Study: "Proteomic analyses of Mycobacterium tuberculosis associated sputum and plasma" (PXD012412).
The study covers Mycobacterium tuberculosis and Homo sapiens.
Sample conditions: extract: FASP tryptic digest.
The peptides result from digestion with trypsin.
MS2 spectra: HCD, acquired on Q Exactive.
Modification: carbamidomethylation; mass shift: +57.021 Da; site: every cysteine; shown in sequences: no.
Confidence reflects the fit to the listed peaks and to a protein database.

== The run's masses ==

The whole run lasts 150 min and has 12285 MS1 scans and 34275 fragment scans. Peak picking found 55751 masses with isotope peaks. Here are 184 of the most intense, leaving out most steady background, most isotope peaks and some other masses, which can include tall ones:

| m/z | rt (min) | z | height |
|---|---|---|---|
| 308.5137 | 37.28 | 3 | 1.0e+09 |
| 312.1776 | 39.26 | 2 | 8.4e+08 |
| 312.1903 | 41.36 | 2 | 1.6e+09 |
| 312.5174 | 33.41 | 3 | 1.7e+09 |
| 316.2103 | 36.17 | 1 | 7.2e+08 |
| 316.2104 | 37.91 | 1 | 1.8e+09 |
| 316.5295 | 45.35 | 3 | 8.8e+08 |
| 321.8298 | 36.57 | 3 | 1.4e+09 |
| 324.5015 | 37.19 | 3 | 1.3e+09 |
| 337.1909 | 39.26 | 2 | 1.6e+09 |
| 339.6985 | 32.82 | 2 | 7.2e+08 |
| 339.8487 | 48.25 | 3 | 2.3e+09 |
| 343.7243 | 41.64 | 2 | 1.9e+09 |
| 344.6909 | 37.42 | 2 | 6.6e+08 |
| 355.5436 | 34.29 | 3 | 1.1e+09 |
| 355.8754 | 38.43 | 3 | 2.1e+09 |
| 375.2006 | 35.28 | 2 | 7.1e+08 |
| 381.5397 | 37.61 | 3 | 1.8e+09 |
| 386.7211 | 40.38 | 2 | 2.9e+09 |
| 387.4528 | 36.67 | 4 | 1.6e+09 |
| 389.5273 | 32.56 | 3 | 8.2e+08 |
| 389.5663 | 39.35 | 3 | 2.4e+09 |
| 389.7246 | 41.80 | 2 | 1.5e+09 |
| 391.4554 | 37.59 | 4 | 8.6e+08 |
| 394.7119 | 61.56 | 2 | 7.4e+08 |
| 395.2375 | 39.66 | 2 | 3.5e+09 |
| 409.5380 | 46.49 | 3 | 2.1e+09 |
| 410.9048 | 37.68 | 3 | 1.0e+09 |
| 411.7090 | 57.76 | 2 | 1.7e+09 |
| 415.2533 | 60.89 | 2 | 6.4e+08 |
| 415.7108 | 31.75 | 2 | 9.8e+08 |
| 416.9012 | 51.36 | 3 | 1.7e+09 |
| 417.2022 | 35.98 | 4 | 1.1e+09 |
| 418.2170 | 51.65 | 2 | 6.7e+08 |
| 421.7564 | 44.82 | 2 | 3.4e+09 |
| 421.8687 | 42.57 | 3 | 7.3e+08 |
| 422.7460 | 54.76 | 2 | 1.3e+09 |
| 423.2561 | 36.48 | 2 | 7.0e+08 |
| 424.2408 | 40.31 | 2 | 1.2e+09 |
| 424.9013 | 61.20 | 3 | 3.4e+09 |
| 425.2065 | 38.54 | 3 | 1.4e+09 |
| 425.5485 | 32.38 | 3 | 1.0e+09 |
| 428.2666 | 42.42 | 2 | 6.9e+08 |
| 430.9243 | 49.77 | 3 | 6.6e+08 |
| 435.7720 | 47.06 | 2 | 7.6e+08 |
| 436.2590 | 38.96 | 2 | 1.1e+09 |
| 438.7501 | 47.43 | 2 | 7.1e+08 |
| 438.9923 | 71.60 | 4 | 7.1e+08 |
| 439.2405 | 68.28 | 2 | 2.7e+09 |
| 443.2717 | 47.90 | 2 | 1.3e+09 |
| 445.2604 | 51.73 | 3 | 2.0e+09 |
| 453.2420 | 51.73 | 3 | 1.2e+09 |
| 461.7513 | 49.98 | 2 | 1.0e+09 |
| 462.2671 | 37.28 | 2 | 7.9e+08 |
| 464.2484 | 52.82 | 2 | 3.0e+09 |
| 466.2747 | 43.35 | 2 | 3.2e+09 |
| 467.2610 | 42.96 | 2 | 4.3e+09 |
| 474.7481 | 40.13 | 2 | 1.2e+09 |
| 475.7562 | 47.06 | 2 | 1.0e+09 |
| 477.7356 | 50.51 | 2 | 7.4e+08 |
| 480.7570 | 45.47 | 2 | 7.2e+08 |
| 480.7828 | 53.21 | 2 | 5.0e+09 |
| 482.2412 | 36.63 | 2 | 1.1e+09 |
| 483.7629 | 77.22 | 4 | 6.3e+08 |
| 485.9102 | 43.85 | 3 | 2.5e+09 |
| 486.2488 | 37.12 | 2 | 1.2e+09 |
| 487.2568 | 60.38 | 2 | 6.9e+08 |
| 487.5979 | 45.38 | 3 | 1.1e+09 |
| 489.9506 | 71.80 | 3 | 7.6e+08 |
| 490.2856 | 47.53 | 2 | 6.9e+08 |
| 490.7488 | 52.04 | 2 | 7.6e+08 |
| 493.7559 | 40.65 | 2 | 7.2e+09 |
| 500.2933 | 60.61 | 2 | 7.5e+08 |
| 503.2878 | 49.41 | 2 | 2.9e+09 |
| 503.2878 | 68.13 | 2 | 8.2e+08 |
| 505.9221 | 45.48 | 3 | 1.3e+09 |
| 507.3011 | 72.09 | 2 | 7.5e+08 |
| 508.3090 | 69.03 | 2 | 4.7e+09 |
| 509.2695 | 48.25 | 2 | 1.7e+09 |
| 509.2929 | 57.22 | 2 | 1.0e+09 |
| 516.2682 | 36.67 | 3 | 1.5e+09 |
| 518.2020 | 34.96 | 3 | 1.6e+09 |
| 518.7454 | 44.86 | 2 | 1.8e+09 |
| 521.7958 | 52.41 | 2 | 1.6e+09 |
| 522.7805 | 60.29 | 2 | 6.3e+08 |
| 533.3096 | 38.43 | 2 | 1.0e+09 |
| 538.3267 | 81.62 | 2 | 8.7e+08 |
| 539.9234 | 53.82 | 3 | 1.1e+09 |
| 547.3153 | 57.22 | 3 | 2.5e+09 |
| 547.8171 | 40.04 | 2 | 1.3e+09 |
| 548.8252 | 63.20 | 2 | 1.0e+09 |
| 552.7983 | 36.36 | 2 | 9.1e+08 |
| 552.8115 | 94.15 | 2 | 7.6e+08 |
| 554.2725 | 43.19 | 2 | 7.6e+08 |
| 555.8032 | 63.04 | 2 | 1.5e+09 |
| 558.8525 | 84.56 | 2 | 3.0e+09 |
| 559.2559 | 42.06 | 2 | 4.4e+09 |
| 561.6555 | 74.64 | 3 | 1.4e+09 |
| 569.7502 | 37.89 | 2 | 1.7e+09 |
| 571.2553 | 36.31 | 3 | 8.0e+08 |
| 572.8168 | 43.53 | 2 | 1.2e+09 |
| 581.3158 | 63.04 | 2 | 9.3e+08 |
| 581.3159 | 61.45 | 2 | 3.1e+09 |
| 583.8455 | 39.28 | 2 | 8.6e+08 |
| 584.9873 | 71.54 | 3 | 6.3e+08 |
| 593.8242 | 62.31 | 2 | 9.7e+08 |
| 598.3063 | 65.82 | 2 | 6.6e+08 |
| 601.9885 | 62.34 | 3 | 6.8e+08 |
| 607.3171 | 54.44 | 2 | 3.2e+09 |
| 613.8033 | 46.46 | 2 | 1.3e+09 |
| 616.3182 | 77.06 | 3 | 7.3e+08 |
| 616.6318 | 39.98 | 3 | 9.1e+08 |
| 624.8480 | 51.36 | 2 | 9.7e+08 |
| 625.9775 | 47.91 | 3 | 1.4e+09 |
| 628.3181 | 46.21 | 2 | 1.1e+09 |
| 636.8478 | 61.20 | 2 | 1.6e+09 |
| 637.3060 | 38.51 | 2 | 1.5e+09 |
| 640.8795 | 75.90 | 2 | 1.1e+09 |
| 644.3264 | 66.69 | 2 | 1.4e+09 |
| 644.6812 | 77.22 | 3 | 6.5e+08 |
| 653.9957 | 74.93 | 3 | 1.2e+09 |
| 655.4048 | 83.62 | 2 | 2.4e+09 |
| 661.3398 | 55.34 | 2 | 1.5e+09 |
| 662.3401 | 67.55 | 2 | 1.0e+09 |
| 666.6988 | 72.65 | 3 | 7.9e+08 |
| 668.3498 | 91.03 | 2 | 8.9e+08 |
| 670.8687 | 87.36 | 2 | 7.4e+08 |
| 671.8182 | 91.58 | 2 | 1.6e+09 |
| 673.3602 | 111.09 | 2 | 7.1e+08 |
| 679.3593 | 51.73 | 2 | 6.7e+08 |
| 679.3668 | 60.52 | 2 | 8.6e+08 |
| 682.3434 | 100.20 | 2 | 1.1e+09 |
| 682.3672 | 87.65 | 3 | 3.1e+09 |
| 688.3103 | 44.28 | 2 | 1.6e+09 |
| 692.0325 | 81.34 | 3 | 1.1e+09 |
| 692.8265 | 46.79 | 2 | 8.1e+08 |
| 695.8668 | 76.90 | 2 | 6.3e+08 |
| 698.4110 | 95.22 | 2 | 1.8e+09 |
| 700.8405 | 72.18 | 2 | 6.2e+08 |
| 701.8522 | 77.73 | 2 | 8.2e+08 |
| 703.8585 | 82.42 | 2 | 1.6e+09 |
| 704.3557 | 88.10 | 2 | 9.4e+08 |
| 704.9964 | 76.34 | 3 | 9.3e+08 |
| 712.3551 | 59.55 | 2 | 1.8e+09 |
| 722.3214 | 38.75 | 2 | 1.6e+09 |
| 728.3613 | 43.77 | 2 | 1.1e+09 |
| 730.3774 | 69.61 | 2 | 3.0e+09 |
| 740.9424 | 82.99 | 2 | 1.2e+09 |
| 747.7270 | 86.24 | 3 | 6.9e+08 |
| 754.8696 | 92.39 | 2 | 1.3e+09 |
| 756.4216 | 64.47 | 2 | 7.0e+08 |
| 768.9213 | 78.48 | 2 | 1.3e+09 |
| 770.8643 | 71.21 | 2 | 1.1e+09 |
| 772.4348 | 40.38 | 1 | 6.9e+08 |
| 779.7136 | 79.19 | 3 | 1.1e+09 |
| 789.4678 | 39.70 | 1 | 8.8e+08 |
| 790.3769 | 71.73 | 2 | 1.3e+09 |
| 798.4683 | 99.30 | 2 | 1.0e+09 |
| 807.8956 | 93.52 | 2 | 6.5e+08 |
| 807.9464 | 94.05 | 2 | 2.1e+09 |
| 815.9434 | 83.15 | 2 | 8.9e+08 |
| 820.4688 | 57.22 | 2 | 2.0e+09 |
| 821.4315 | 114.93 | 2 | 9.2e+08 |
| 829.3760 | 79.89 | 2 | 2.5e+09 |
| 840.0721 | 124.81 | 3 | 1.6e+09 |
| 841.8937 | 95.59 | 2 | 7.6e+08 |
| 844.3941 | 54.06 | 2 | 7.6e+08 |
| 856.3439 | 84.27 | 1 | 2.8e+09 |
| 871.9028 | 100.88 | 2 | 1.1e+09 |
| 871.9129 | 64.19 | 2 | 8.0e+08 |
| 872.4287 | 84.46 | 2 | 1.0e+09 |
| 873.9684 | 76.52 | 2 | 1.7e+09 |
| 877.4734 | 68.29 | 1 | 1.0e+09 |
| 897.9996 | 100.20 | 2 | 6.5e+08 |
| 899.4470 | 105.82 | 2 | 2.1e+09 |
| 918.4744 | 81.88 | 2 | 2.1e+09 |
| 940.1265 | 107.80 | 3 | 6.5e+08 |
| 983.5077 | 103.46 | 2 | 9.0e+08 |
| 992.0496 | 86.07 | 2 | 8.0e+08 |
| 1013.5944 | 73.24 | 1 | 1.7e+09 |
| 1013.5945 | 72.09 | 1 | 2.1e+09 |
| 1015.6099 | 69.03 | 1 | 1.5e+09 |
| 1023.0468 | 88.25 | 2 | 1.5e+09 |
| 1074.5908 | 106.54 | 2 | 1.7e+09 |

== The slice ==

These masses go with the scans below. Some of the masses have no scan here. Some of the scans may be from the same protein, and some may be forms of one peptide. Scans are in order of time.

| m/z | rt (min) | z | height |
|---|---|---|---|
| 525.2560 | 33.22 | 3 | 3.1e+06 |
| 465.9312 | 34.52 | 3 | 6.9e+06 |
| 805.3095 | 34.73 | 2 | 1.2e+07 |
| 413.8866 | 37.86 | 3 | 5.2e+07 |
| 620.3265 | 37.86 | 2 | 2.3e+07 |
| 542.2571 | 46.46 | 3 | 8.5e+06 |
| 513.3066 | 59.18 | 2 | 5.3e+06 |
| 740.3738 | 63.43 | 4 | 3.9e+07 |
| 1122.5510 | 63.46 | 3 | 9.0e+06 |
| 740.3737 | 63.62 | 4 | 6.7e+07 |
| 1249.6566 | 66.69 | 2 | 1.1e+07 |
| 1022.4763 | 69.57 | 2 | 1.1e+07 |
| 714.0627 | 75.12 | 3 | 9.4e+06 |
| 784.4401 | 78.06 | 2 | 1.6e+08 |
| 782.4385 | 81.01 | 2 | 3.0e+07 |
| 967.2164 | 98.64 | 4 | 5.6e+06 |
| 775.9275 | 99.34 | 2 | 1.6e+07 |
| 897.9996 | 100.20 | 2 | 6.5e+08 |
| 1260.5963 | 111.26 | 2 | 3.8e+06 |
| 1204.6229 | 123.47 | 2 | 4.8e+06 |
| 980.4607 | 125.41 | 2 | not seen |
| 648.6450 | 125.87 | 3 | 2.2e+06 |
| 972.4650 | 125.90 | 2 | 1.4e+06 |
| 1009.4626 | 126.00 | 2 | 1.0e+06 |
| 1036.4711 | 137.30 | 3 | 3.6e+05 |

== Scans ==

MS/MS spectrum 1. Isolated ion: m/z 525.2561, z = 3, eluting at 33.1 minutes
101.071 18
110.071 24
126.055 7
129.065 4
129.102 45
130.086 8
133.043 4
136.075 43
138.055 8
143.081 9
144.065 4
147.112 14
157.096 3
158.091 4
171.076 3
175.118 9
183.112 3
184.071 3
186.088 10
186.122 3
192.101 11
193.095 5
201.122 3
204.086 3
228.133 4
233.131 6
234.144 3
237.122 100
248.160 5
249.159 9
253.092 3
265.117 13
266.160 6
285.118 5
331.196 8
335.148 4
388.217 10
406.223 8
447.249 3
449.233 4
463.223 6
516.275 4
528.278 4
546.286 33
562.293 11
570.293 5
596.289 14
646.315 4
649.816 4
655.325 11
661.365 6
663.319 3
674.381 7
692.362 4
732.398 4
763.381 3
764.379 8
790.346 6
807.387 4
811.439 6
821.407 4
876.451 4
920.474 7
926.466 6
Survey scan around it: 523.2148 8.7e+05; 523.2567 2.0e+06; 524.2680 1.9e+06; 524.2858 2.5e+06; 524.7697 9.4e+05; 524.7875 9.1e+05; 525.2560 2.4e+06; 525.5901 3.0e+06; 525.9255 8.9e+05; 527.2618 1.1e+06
Interpretation: QQLAEAAANGEDIDK isolated at M+1
Probability: 30%
From: Biotin-dependent acetyl-/propionyl-coenzyme A carboxylase beta5 subunit (accD5, P9WQH7, Mycobacterium tuberculosis), if the peptide is right
Ion assignments: 147.112 (y1); 790.346 (y7); 570.293 (b5); 129.102 (y1-H2O); 130.086 (y1-NH3); 649.816 (y13-H2O++); 101.071 (a1)

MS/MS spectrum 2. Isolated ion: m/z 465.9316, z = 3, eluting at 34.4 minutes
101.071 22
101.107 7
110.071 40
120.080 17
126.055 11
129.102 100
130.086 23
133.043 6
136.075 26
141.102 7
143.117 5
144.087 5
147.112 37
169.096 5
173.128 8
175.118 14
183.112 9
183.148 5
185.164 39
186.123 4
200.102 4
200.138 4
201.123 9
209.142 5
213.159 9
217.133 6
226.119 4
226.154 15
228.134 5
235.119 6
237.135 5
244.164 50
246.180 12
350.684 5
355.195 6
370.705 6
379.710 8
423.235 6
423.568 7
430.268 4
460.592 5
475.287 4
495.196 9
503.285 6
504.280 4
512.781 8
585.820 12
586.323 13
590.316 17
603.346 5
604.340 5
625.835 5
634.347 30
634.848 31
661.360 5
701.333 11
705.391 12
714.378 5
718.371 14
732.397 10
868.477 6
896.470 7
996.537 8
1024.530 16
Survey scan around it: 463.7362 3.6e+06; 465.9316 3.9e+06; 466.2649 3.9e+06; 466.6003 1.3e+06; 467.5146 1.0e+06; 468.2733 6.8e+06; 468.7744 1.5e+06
Interpretation: KPFNRPQGVQPK
Probability: 99%
From: Tyrosine-protein kinase SYK (SYK, P43405)
Ion assignments: 147.112 (y1); 244.164 (y2); 585.820 (y10++); 634.347 (y11++); 423.235 (y11+++); 226.154 (b2); 868.477 (b7); 512.781 (b9++); 129.102 (y1-H2O); 130.086 (y1-NH3); 355.195 (y3-NH3); 625.835 (y11-NH3++); 101.107 (a1); 101.071 (immonium Q); 120.080 (immonium F); 423.568 (y11+++ 13C); 586.323 (y10++ 13C); 634.848 (y11++ 13C)

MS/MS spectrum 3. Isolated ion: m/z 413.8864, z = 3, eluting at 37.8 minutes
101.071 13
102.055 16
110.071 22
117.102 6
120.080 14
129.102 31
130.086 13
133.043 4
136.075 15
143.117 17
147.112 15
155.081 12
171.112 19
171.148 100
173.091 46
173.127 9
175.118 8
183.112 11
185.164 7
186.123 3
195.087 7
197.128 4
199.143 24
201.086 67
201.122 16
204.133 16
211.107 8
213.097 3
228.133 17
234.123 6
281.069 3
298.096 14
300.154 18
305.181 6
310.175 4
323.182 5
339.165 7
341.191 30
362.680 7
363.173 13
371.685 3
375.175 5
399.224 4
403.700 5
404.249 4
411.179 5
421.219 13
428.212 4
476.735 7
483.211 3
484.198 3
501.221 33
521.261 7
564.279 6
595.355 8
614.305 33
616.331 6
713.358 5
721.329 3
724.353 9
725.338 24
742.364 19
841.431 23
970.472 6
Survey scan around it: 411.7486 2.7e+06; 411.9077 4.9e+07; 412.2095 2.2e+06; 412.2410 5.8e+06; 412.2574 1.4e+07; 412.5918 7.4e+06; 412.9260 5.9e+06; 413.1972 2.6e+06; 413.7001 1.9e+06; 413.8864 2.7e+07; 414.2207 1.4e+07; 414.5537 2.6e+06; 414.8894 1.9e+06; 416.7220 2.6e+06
Interpretation: VVAEVQICHGK
Probability: 99%
From: IgGFc-binding protein (FCGBP, Q9Y6R7)
Ion assignments: 147.112 (y1); 204.133 (y2); 341.191 (y3); 501.221 (y4); 614.305 (y5); 742.364 (y6); 371.685 (y6++); 841.431 (y7); 421.219 (y7++); 970.472 (y8); 521.261 (y9++); 199.143 (b2); 399.224 (b4); 129.102 (y1-H2O); 130.086 (y1-NH3); 186.123 (y2-H2O); 323.182 (y3-H2O); 483.211 (y4-H2O); 484.198 (y4-NH3); 725.338 (y6-NH3); 363.173 (y6-NH3++); 476.735 (y8-H2O++); 171.148 (a2); 143.117 (internal-VA-CO); 171.112 (internal-VA); 173.091 (internal-AE-CO); 195.087 (internal-HG); 201.086 (internal-AE); 228.133 (internal-VQ); 298.096 (internal-CH); 300.154 (internal-VAE); 411.179 (internal-ICH); 428.212 (internal-AEVQ); 101.071 (immonium Q); 102.055 (immonium E); 110.071 (immonium H); 133.043 (immonium C(cam))

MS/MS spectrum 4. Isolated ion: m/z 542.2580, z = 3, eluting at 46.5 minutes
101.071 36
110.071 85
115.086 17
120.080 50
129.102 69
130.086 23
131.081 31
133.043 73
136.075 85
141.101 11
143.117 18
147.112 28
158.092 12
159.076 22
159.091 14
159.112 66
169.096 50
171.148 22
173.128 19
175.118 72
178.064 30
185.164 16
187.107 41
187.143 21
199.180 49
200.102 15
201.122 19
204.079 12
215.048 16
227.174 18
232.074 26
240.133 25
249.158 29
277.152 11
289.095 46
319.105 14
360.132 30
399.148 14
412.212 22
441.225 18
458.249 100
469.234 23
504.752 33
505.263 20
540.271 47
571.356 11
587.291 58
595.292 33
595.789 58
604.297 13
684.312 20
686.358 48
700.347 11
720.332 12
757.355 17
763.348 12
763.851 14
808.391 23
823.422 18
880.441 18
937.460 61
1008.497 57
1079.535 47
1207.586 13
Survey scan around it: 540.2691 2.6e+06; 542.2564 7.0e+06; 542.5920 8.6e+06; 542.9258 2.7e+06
Interpretation: VSACQAAGGHVEPWR
Probability: 99%
From: IgGFc-binding protein (FCGBP, Q9Y6R7)
Ion assignments: 175.118 (y1); 458.249 (y3); 587.291 (y4); 686.358 (y5); 823.422 (y6); 412.212 (y6++); 880.441 (y7); 937.460 (y8); 469.234 (y8++); 1008.497 (y9); 504.752 (y9++); 1079.535 (y10); 540.271 (y10++); 1207.586 (y11); 604.297 (y11++); 684.312 (y12++); 763.348 (y14++); 187.107 (b2); 158.092 (y1-NH3); 441.225 (y3-NH3); 595.292 (y11-H2O++); 595.789 (y11-NH3++); 169.096 (b2-H2O); 240.133 (b3-H2O); 159.112 (a2); 131.081 (internal-SA-CO); 159.076 (internal-SA); 200.102 (internal-QA); 204.079 (internal-AC-CO); 232.074 (internal-AC); 289.095 (internal-CQ); 319.105 (internal-SAC); 360.132 (internal-ACQ); 101.071 (immonium Q); 110.071 (immonium H); 133.043 (immonium C(cam)); 159.091 (immonium W); 763.851 (y14++ 13C)

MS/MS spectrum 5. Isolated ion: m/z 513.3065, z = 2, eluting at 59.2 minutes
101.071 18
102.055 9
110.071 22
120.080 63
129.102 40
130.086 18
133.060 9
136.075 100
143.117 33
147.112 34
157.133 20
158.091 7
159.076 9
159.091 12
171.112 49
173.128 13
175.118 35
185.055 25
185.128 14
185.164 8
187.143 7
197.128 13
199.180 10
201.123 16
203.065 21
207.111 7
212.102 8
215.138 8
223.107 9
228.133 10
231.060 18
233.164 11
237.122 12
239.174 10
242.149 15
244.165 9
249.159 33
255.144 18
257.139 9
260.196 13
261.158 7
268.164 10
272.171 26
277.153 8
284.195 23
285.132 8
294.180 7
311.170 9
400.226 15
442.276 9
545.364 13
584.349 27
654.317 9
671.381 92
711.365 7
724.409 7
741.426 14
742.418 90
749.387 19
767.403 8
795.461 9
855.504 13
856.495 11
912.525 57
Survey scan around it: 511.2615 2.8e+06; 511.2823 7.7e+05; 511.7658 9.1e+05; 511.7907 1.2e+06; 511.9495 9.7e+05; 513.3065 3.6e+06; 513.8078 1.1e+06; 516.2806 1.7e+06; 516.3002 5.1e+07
Interpretation: IGLASALQPR
Probability: 99%
From: Mucin-4 (MUC4, Q99102)
Ion assignments: 175.118 (y1); 272.171 (y2); 400.226 (y3); 584.349 (y5); 671.381 (y6); 742.418 (y7); 855.504 (y8); 912.525 (y9); 171.112 (b2); 284.195 (b3); 158.091 (y1-NH3); 255.144 (y2-NH3); 724.409 (y7-H2O); 143.117 (a2); 242.149 (internal-GLA); 101.071 (immonium Q)

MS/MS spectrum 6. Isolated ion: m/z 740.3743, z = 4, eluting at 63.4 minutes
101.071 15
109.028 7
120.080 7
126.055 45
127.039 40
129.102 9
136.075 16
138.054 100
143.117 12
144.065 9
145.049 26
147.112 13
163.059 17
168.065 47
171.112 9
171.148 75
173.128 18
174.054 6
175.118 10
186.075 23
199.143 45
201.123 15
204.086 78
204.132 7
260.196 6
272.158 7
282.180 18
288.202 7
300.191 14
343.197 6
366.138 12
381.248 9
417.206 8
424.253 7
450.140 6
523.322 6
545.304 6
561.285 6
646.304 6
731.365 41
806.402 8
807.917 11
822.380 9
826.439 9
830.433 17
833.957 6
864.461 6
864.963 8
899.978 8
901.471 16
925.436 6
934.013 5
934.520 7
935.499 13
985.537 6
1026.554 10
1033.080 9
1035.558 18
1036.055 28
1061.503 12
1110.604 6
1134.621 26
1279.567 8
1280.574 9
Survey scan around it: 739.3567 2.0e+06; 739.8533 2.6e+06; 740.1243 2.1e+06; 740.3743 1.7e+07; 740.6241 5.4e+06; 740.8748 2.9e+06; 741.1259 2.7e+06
Interpretation: VVTVAALGTN(HexNAc2Hex3)ISIHKDEIGK isolated at M+1
Probability: 90%
From: IgGFc-binding protein (FCGBP, Q9Y6R7)
Ion assignments: 147.112 (y1); 204.132 (y2); 561.285 (y5); 826.439 (y7); 1026.554 (y9); 833.957 (y16++); 934.013 (y18++); 199.143 (b2); 300.191 (b3); 129.102 (y1-H2O); 282.180 (b3-H2O); 381.248 (b4-H2O); 523.322 (b6-H2O); 171.148 (a2); 138.054 (HexNAc fragment); 144.065 (HexNAc fragment); 168.065 (HexNAc-2H2O); 186.075 (HexNAc-H2O); 204.086 (HexNAc); 366.138 (HexHexNAc); 1033.080 (Y0++); 1134.621 (Y1++); 143.117 (internal-VA-CO); 171.112 (internal-VA); 173.128 (internal-VT-CO); 201.123 (internal-VT); 272.158 (internal-TVA); 343.197 (internal-TVAA); 934.520 (y18++ 13C)

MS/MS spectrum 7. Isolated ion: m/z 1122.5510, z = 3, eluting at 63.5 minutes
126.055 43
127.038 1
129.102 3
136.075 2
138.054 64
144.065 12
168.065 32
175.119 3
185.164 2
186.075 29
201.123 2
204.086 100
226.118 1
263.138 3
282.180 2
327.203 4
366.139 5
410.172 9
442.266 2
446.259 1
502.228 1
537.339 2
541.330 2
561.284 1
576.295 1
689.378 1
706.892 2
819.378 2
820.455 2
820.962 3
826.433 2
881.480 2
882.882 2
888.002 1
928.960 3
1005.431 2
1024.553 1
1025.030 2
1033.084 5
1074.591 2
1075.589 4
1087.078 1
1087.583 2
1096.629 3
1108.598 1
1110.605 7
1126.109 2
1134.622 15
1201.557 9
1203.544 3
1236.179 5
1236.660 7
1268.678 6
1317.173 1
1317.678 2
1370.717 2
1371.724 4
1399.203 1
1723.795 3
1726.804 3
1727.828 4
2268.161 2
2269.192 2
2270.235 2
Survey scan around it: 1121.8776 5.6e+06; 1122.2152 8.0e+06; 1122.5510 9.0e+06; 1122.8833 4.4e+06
Interpretation: VVTVAALGTN(HexNAc4Hex3)ISIHKDEIGK isolated at M+2
Probability: 90%
From: IgGFc-binding protein (FCGBP, Q9Y6R7)
Ion assignments: 446.259 (y4); 561.284 (y5); 689.378 (y6); 826.433 (y7); 541.330 (b6); 129.102 (y1-H2O); 1236.660 (y11-NH3); 282.180 (b3-H2O); 138.054 (HexNAc fragment); 144.065 (HexNAc fragment); 168.065 (HexNAc-2H2O); 186.075 (HexNAc-H2O); 204.086 (HexNAc); 366.139 (HexHexNAc); 1033.084 (Y0++); 1134.622 (Y1++); 1317.173 (Y3++); 201.123 (internal-VT); 1317.678 (Y3++ 13C)

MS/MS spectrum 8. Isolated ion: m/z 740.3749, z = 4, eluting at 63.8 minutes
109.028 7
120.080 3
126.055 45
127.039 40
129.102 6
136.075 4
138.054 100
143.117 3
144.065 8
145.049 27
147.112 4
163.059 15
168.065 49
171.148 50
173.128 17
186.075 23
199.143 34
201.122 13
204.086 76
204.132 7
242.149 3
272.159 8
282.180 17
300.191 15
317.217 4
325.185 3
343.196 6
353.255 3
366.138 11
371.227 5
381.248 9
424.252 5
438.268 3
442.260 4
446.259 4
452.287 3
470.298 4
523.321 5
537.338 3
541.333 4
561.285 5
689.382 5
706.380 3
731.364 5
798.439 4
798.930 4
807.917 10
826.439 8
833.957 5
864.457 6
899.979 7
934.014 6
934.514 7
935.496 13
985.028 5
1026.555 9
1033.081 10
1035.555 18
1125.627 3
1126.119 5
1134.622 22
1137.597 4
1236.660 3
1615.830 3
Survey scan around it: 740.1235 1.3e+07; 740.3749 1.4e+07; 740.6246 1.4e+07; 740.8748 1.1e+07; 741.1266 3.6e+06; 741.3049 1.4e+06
Interpretation: VVTVAALGTN(HexNAc2Hex3)ISIHKDEIGK isolated at M+1
Probability: 90%
From: IgGFc-binding protein (FCGBP, Q9Y6R7)
Ion assignments: 147.112 (y1); 204.132 (y2); 317.217 (y3); 446.259 (y4); 561.285 (y5); 689.382 (y6); 826.439 (y7); 1026.555 (y9); 706.380 (y13++); 798.439 (y15++); 833.957 (y16++); 934.014 (y18++); 199.143 (b2); 300.191 (b3); 470.298 (b5); 541.333 (b6); 129.102 (y1-H2O); 1236.660 (y11-NH3); 282.180 (b3-H2O); 381.248 (b4-H2O); 452.287 (b5-H2O); 523.321 (b6-H2O); 171.148 (a2); 138.054 (HexNAc fragment); 144.065 (HexNAc fragment); 168.065 (HexNAc-2H2O); 186.075 (HexNAc-H2O); 204.086 (HexNAc); 366.138 (HexHexNAc); 1033.081 (Y0++); 1134.622 (Y1++); 173.128 (internal-VT-CO); 201.122 (internal-VT); 242.149 (internal-VAA); 272.159 (internal-TVA); 343.196 (internal-TVAA); 371.227 (internal-VTVA); 934.514 (y18++ 13C)

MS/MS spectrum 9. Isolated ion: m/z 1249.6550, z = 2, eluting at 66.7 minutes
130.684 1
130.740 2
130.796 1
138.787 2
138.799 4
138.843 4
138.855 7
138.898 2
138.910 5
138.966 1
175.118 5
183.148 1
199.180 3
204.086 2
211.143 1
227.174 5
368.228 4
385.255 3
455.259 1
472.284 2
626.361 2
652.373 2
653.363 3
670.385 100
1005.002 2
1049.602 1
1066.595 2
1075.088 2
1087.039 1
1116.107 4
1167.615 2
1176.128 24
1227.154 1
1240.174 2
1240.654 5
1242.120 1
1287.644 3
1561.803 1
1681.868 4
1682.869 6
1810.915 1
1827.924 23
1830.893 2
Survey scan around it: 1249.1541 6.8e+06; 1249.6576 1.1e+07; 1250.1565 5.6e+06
Interpretation: GVSGVDLYRSHIPLAFDPTSIPR isolated at M+1
Probability: 60%
From: Nuclear receptor corepressor 2 (NCOR2, Q9Y618), if the peptide is right
Ion assignments: 175.118 (y1); 385.255 (y3); 472.284 (y4); 670.385 (y6); 1827.924 (b17); 368.228 (y3-NH3); 455.259 (y4-NH3); 652.373 (y6-H2O); 653.363 (y6-NH3); 1810.915 (b17-NH3); 1005.002 (b19-NH3++); 1240.654 (precursor-NH3++); 183.148 (internal-IP-CO); 211.143 (internal-IP)

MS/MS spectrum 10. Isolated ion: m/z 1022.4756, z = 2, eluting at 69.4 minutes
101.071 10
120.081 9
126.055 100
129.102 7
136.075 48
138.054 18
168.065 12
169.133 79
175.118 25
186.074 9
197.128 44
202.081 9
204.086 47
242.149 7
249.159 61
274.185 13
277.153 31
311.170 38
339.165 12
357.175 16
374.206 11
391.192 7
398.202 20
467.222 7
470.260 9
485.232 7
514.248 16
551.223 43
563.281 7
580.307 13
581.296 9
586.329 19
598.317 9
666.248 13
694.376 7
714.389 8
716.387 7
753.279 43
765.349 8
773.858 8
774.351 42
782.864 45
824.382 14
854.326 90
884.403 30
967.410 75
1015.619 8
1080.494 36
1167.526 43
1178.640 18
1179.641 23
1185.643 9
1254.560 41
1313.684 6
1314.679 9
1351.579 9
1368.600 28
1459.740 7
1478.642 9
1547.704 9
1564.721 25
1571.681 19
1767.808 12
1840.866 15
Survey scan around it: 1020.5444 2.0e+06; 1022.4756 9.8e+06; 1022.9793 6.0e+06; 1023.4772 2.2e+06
Interpretation: YLPVN(hexnac)SSLLTSDCSER
Probability: 80%
From: IgGFc-binding protein (FCGBP, Q9Y6R7), if the peptide is right
Ion assignments: 175.118 (y1); 391.192 (y3); 551.223 (y4); 666.248 (y5); 753.279 (y6); 854.326 (y7); 967.410 (y8); 1080.494 (y9); 1167.526 (y10); 1254.560 (y11); 1571.681 (y12); 1767.808 (y14); 884.403 (y14++); 277.153 (b2); 374.206 (b3); 249.159 (a2); 169.133 (internal-PV-CO); 197.128 (internal-PV); 514.248 (internal-PVN(hexnac)); 136.075 (immonium Y)

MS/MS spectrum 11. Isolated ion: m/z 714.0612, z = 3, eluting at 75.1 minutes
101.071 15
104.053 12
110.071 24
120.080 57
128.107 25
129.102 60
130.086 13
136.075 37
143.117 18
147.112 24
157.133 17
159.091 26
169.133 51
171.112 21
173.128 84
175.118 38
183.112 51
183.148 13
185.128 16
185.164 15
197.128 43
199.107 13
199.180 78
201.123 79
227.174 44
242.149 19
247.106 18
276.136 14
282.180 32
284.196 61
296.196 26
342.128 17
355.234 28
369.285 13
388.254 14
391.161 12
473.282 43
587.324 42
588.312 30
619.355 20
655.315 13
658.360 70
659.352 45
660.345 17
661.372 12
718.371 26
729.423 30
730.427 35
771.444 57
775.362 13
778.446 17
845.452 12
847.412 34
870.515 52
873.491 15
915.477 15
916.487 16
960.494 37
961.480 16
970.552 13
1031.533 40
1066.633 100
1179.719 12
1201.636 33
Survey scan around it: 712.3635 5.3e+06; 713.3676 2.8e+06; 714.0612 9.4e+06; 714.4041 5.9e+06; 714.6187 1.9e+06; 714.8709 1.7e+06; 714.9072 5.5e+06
Interpretation: VTVN(deam)GVDM(ox)KLPVVLANGQIR
Probability: 80%
From: IgGFc-binding protein (FCGBP, Q9Y6R7), if the peptide is right
Ion assignments: 175.118 (y1); 473.282 (y4); 587.324 (y5); 658.360 (y6); 771.444 (y7); 870.515 (y8); 1066.633 (y10); 1179.719 (y11); 201.123 (b2); 183.112 (b2-H2O); 282.180 (b3-H2O); 173.128 (a2); 284.196 (internal-VLA); 296.196 (internal-PVV); 391.161 (internal-DM(ox)K); 101.071 (immonium Q); 104.053 (immonium M)

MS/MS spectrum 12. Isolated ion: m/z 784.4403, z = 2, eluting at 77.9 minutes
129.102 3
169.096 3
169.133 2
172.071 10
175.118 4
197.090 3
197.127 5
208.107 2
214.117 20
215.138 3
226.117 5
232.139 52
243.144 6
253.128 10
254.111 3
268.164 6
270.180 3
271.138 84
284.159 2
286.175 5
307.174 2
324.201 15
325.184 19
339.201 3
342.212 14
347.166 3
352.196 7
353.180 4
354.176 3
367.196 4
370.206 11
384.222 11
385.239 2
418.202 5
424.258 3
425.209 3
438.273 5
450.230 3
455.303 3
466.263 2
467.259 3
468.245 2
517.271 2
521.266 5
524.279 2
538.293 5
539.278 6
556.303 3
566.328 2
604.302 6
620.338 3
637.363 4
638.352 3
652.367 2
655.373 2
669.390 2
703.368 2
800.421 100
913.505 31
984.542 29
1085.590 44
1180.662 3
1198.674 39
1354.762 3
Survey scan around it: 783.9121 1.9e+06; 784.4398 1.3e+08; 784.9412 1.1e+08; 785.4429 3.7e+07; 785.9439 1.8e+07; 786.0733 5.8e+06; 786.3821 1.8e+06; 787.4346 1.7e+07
Interpretation: VNGVLTALPVSVADGR
Probability: 99%
From: IgGFc-binding protein (FCGBP, Q9Y6R7)
Ion assignments: 175.118 (y1); 232.139 (y2); 347.166 (y3); 418.202 (y4); 517.271 (y5); 604.302 (y6); 703.368 (y7); 800.421 (y8); 913.505 (y9); 984.542 (y10); 1085.590 (y11); 1198.674 (y12); 1354.762 (y14); 214.117 (b2); 271.138 (b3); 370.206 (b4); 655.373 (b7); 1180.662 (y12-H2O); 197.090 (b2-NH3); 253.128 (b3-H2O); 254.111 (b3-NH3); 352.196 (b4-H2O); 353.180 (b4-NH3); 466.263 (b5-NH3); 566.328 (b6-H2O); 637.363 (b7-H2O); 638.352 (b7-NH3); 243.144 (a3); 342.212 (a4); 169.133 (internal-PV-CO); 172.071 (internal-NG); 197.127 (internal-PV); 215.138 (internal-LT); 268.164 (internal-LTA-H2O); 270.180 (internal-GVL); 284.159 (internal-PVS); 286.175 (internal-LTA); 384.222 (internal-NGVL)

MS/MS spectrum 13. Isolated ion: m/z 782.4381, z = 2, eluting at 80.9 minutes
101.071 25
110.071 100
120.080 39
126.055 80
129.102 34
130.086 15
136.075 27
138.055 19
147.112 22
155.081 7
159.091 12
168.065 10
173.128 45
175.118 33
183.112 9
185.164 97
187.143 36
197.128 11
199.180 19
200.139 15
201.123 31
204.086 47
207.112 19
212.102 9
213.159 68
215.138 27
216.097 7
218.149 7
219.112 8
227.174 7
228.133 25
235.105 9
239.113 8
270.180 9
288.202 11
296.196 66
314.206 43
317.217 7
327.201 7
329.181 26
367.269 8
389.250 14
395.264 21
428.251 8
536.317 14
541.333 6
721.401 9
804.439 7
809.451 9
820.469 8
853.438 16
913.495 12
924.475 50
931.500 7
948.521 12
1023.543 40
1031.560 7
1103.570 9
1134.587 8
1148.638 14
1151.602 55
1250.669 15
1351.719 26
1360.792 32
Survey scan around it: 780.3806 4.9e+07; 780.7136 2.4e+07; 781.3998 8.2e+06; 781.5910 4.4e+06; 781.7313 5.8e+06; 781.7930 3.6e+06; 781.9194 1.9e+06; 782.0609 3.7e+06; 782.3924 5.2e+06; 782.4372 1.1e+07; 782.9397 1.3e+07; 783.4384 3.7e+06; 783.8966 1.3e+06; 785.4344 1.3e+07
Interpretation: VITVQVAN(hexnac)FTLR
Probability: 90%
From: IgGFc-binding protein (FCGBP, Q9Y6R7)
Ion assignments: 175.118 (y1); 288.202 (y2); 389.250 (y3); 536.317 (y4); 853.438 (y5); 924.475 (y6); 1023.543 (y7); 1151.602 (y8); 1250.669 (y9); 1351.719 (y10); 213.159 (b2); 314.206 (b3); 541.333 (b5); 296.196 (b3-H2O); 395.264 (b4-H2O); 185.164 (a2); 173.128 (internal-TV-CO); 183.112 (internal-TV-H2O); 187.143 (internal-IT-CO); 197.128 (internal-IT-H2O); 200.139 (internal-VQ-CO); 201.123 (internal-TV); 215.138 (internal-IT); 228.133 (internal-VQ); 327.201 (internal-VQV); 329.181 (internal-TVQ); 428.251 (internal-TVQV); 101.071 (immonium Q); 120.080 (immonium F)

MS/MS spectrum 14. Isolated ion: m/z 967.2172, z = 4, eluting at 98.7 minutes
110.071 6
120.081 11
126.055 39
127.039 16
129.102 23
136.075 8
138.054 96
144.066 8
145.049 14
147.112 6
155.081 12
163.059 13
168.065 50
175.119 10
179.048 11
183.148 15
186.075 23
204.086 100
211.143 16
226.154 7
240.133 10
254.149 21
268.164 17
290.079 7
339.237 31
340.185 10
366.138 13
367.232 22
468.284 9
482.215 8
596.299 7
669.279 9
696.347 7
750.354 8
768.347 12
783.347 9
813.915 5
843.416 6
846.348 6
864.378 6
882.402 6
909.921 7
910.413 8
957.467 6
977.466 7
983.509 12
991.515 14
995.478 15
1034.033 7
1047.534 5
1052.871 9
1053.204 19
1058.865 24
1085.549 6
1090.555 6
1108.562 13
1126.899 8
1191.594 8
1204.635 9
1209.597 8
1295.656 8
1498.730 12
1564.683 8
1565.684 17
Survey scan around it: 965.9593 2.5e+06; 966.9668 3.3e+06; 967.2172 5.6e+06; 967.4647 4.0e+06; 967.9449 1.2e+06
Interpretation: unidentified

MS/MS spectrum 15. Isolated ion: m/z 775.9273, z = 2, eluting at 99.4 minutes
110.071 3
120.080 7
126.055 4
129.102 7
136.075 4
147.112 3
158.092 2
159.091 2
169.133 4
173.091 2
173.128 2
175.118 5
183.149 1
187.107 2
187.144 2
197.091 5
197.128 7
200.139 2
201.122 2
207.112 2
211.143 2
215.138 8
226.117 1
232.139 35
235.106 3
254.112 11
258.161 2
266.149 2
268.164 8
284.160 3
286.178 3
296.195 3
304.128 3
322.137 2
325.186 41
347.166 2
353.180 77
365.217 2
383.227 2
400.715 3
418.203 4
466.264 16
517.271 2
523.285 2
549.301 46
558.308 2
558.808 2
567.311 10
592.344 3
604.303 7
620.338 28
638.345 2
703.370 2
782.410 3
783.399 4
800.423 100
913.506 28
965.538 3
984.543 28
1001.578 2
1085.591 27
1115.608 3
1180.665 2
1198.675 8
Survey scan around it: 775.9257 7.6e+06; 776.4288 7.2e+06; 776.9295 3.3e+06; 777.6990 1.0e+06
Relative to scan 12, this peptide measures about 17.03 Da lighter. Shared peaks include that scan's y5, y6, y7, y8, y9, y10, y11 and y12. Moved by the same mass: scan 12's b2 to 197.091, b3 to 254.112, b4 to 353.180, b7 to 638.345.
Interpretation: VN(-nh3)GVLTALPVSVADGR
Probability: 75%
From: IgGFc-binding protein (FCGBP, Q9Y6R7), if the peptide is right
Ion assignments: 175.118 (y1); 232.139 (y2); 347.166 (y3); 418.203 (y4); 517.271 (y5); 604.303 (y6); 703.370 (y7); 800.423 (y8); 400.715 (y8++); 913.506 (y9); 984.543 (y10); 1085.591 (y11); 1198.675 (y12); 197.091 (b2); 254.112 (b3); 353.180 (b4); 466.264 (b5); 567.311 (b6); 638.345 (b7); 158.092 (y1-NH3); 782.410 (y8-H2O); 783.399 (y8-NH3); 1180.665 (y12-H2O); 549.301 (b6-H2O); 620.338 (b7-H2O); 226.117 (a3); 325.186 (a4); 169.133 (internal-PV-CO); 173.091 (internal-TA); 183.149 (internal-LP-CO); 187.107 (internal-VS); 187.144 (internal-LT-CO); 197.128 (internal-PV); 211.143 (internal-LP); 215.138 (internal-LT); 266.149 (internal-PVS-H2O); 284.160 (internal-PVS); 383.227 (internal-TALP)

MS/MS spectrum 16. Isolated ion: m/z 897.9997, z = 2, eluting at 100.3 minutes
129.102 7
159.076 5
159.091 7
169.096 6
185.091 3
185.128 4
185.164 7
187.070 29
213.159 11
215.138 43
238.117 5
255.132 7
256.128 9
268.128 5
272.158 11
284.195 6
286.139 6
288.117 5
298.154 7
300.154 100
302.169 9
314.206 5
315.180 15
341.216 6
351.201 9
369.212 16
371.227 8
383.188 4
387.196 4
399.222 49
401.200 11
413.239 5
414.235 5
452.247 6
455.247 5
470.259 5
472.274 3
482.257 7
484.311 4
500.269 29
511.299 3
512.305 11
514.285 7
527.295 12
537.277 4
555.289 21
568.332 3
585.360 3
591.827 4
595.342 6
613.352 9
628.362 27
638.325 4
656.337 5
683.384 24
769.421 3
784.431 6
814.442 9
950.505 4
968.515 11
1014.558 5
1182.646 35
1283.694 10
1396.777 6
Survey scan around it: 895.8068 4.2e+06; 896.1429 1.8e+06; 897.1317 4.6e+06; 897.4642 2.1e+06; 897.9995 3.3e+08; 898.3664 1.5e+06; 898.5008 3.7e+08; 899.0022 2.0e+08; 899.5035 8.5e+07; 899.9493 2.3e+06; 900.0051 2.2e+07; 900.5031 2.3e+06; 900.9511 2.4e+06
Interpretation: unassigned

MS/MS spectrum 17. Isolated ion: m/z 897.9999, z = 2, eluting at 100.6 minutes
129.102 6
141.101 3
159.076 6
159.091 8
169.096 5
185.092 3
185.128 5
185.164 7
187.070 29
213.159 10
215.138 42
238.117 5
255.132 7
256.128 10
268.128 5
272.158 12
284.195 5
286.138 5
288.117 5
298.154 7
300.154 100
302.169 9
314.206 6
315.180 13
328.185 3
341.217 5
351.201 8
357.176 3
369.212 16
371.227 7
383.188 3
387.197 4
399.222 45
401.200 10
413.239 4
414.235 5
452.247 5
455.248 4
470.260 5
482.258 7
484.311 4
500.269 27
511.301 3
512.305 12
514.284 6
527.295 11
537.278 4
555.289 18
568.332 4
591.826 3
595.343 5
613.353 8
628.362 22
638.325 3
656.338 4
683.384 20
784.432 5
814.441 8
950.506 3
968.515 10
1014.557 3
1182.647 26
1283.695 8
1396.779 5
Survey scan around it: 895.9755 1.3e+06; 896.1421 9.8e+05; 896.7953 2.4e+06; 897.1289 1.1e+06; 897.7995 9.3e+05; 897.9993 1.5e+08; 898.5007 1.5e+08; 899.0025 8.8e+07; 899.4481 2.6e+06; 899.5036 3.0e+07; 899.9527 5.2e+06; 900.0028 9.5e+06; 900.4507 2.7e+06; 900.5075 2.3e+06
Interpretation: no confident match

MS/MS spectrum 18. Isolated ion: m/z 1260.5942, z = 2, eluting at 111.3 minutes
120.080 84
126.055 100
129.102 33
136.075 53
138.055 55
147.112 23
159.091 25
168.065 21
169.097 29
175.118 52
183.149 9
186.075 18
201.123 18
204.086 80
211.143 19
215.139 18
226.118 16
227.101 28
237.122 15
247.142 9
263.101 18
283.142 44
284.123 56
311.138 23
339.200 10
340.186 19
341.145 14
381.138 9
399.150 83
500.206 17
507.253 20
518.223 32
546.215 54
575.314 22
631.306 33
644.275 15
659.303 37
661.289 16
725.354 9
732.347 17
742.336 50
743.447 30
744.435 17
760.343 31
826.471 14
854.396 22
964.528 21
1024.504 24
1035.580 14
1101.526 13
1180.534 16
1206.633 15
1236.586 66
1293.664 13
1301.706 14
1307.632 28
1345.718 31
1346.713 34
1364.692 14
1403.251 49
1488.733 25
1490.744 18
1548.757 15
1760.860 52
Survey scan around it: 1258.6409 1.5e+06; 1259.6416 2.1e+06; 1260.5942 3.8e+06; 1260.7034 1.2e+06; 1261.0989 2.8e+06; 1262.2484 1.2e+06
Interpretation: PADDFLTPDGALAPDAVEFASSWK
Probability: 99%
From: IgGFc-binding protein (FCGBP, Q9Y6R7)
Ion assignments: 147.112 (y1); 507.253 (y4); 725.354 (y6); 854.396 (y7); 1024.504 (y9); 1236.586 (y11); 1307.632 (y12); 1548.757 (y15); 1760.860 (y17); 169.097 (b2); 284.123 (b3); 399.150 (b4); 546.215 (b5); 659.303 (b6); 760.343 (b7); 129.102 (y1-H2O); 381.138 (b4-H2O); 742.336 (b7-H2O); 518.223 (a5); 631.306 (a6); 341.145 (internal-PDGA); 120.080 (immonium F); 159.091 (immonium W)

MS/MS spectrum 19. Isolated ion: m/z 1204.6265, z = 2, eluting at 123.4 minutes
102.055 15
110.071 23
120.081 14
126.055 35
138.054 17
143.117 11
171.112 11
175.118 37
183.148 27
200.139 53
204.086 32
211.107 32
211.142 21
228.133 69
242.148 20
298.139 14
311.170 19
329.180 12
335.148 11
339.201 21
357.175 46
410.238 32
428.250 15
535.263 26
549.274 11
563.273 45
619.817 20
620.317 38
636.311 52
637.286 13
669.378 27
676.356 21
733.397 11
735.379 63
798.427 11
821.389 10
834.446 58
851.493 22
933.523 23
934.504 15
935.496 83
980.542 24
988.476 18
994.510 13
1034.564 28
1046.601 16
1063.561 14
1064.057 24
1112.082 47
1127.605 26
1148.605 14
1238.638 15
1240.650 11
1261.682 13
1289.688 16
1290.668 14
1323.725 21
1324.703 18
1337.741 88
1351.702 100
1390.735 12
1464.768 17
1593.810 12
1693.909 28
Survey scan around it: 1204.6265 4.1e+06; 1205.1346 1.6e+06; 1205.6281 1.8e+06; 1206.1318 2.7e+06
Interpretation: unassigned

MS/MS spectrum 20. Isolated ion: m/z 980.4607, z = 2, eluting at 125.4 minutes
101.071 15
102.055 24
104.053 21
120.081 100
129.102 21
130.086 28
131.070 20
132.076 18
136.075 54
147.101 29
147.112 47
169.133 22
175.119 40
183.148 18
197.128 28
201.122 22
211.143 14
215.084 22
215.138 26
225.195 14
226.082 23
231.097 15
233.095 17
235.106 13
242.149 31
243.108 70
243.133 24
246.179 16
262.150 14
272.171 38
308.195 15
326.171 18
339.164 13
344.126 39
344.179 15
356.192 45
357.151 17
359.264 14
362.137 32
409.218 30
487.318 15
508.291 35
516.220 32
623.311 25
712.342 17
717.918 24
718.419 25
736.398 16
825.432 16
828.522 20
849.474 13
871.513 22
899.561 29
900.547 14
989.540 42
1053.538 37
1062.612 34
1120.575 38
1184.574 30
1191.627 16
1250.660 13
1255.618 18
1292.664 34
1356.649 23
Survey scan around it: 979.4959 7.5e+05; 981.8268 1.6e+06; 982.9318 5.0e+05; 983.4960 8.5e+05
Interpretation: MTELETAMGM(ox)IIDVFSR
Probability: 98%
From: Protein S100-P (S100P, P25815)
Ion assignments: 175.119 (y1); 262.150 (y2); 409.218 (y3); 508.291 (y4); 623.311 (y5); 736.398 (y6); 849.474 (y7); 1053.538 (y9); 1184.574 (y10); 1255.618 (y11); 1356.649 (y12); 233.095 (b2); 362.137 (b3); 989.540 (y9-CH4SO); 1120.575 (y10-CH4SO); 1292.664 (y12-CH4SO); 215.084 (b2-H2O); 344.126 (b3-H2O); 326.171 (internal-TEL-H2O); 344.179 (internal-TEL); 102.055 (immonium E); 104.053 (immonium M); 120.081 (immonium F)

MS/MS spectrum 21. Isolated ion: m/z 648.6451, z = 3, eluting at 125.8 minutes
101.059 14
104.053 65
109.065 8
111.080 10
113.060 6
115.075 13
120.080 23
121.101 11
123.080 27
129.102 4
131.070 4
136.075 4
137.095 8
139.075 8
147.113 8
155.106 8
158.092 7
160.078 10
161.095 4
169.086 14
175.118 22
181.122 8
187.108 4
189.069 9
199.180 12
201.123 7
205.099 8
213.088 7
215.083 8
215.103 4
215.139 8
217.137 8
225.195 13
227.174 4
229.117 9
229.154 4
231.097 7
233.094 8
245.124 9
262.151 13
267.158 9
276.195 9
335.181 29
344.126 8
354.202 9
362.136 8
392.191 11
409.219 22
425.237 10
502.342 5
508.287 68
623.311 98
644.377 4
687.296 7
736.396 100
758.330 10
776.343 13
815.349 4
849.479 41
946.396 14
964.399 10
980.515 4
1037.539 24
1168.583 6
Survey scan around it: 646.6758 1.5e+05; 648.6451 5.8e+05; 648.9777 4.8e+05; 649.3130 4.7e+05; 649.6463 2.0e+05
Compared with scan 20, the neutral mass is about 15.99 Da lighter. The peaks in common include that scan's b3, y1, y2, y3, y4, y5, y6 and y7. Moved by the same mass: that scan's y9 to 1037.539, y10 to 1168.583.
Interpretation: MTELETAMGMIIDVFSR
Probability: 99%
From: Protein S100-P (S100P, P25815)
Ion assignments: 175.118 (y1); 262.151 (y2); 409.219 (y3); 508.287 (y4); 623.311 (y5); 736.396 (y6); 849.479 (y7); 425.237 (y7++); 980.515 (y8); 1037.539 (y9); 1168.583 (y10); 233.094 (b2); 362.136 (b3); 776.343 (b7); 964.399 (b9); 158.092 (y1-NH3); 245.124 (y2-NH3); 392.191 (y3-NH3); 215.083 (b2-H2O); 344.126 (b3-H2O); 687.296 (b6-H2O); 758.330 (b7-H2O); 946.396 (b9-H2O); 205.099 (a2); 187.108 (internal-DV-CO); 189.069 (internal-MG); 199.180 (internal-II-CO); 201.123 (internal-ID-CO); 213.088 (internal-TE-H2O); 215.103 (internal-DV); 227.174 (internal-II); 229.117 (internal-ID); 231.097 (internal-TE); 104.053 (immonium M); 120.080 (immonium F)

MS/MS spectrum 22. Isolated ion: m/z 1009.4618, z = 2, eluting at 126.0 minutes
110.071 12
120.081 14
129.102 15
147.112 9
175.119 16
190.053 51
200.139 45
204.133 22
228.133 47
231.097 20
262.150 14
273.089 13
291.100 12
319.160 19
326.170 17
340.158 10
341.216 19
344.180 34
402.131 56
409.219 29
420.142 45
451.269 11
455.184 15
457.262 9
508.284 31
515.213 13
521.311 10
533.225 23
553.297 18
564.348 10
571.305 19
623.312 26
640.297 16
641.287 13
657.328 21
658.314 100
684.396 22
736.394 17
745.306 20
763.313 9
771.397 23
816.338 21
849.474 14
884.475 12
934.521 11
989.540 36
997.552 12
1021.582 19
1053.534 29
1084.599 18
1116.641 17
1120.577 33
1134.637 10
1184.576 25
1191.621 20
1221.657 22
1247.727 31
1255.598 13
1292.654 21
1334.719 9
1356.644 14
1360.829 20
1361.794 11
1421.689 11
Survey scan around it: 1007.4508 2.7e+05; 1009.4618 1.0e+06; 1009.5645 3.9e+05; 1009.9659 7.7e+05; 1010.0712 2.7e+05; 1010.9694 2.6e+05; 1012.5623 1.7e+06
Compared with scan 20, this peptide measures about 58.00 Da heavier. Recurring here: scan 20's y4, y5, y6, y7, y9, y10, y11 and y12. Shifted by that mass: that scan's b2 to 291.100, b3 to 420.142.
Interpretation: (ac)-M(ox)TELETAMGM(ox)IIDVFSR
Probability: 98%
From: Protein S100-P (S100P, P25815)
Ion assignments: 175.119 (y1); 262.150 (y2); 409.219 (y3); 508.284 (y4); 623.312 (y5); 736.394 (y6); 849.474 (y7); 1053.534 (y9); 1184.576 (y10); 1255.598 (y11); 1356.644 (y12); 190.053 (b1); 291.100 (b2); 420.142 (b3); 533.225 (b4); 763.313 (b6); 989.540 (y9-CH4SO); 1120.577 (y10-CH4SO); 1292.654 (y12-CH4SO); 273.089 (b2-H2O); 402.131 (b3-H2O); 515.213 (b4-H2O); 745.306 (b6-H2O); 816.338 (b7-H2O); 326.170 (internal-TEL-H2O); 344.180 (internal-TEL); 120.081 (immonium F)

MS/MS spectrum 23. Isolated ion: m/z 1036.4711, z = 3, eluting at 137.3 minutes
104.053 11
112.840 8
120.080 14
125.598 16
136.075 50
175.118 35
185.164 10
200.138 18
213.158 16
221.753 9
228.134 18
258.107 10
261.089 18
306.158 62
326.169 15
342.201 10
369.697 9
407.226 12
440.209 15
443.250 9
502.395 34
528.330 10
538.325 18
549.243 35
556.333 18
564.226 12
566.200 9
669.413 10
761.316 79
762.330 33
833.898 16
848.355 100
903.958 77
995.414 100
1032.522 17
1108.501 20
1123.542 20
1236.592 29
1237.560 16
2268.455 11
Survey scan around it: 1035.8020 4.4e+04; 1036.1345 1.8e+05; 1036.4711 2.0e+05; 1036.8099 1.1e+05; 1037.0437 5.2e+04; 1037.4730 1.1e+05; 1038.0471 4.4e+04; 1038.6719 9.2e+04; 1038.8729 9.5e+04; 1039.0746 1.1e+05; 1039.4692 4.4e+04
Interpretation: not identified

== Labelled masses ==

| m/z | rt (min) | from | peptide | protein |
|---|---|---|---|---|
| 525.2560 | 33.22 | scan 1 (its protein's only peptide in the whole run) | QQLAEAAANGEDIDK isolated at M+1 (only a guess) | accD5, if the peptide is right (rests on one peptide) |
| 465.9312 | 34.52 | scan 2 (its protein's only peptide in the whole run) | KPFNRPQGVQPK | SYK (rests on one peptide) |
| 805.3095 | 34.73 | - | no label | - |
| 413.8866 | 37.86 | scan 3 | VVAEVQICHGK | FCGBP |
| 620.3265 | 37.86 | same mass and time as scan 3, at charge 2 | VVAEVQICHGK | FCGBP |
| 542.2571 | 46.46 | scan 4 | VSACQAAGGHVEPWR | FCGBP |
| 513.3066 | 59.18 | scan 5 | IGLASALQPR | MUC4 |
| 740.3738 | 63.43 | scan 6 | VVTVAALGTN(HexNAc2Hex3)ISIHKDEIGK isolated at M+1 | FCGBP |
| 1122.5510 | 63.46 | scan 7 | VVTVAALGTN(HexNAc4Hex3)ISIHKDEIGK isolated at M+2 | FCGBP |
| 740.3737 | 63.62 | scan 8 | VVTVAALGTN(HexNAc2Hex3)ISIHKDEIGK isolated at M+1 | FCGBP |
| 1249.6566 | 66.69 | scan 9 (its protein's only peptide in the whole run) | GVSGVDLYRSHIPLAFDPTSIPR isolated at M+1 (uncertain) | NCOR2, if the peptide is right (rests on one peptide) |
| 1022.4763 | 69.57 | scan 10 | YLPVN(hexnac)SSLLTSDCSER (uncertain) | FCGBP, if the peptide is right |
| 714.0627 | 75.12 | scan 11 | VTVN(deam)GVDM(ox)KLPVVLANGQIR (uncertain) | FCGBP, if the peptide is right |
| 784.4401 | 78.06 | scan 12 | VNGVLTALPVSVADGR | FCGBP |
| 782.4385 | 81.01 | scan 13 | VITVQVAN(hexnac)FTLR | FCGBP |
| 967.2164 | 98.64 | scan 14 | no label | - |
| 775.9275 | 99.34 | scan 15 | VN(-nh3)GVLTALPVSVADGR (uncertain) | FCGBP, if the peptide is right |
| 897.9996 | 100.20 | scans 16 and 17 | no label | - |
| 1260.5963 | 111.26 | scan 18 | PADDFLTPDGALAPDAVEFASSWK | FCGBP |
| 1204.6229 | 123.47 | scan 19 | no label | - |
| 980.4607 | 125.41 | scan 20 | MTELETAMGM(ox)IIDVFSR | S100P |
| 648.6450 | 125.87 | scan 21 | MTELETAMGMIIDVFSR | S100P |
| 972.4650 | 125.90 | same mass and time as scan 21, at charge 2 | MTELETAMGMIIDVFSR | S100P |
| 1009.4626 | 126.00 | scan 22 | (ac)-M(ox)TELETAMGM(ox)IIDVFSR | S100P |
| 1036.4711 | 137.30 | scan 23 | no label | - |

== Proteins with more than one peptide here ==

- Scans 3, 4, 6, 7, 8, 12, 13 and 18: 6 peptides of IgGFc-binding protein (FCGBP, Q9Y6R7). These scans cover residues 618-641, 1310-1321, 1509-1523, 1734-1753, 1756-1771 and 5277-5287 of its 5405 residues. Scans 10, 11 and 15 may belong here too.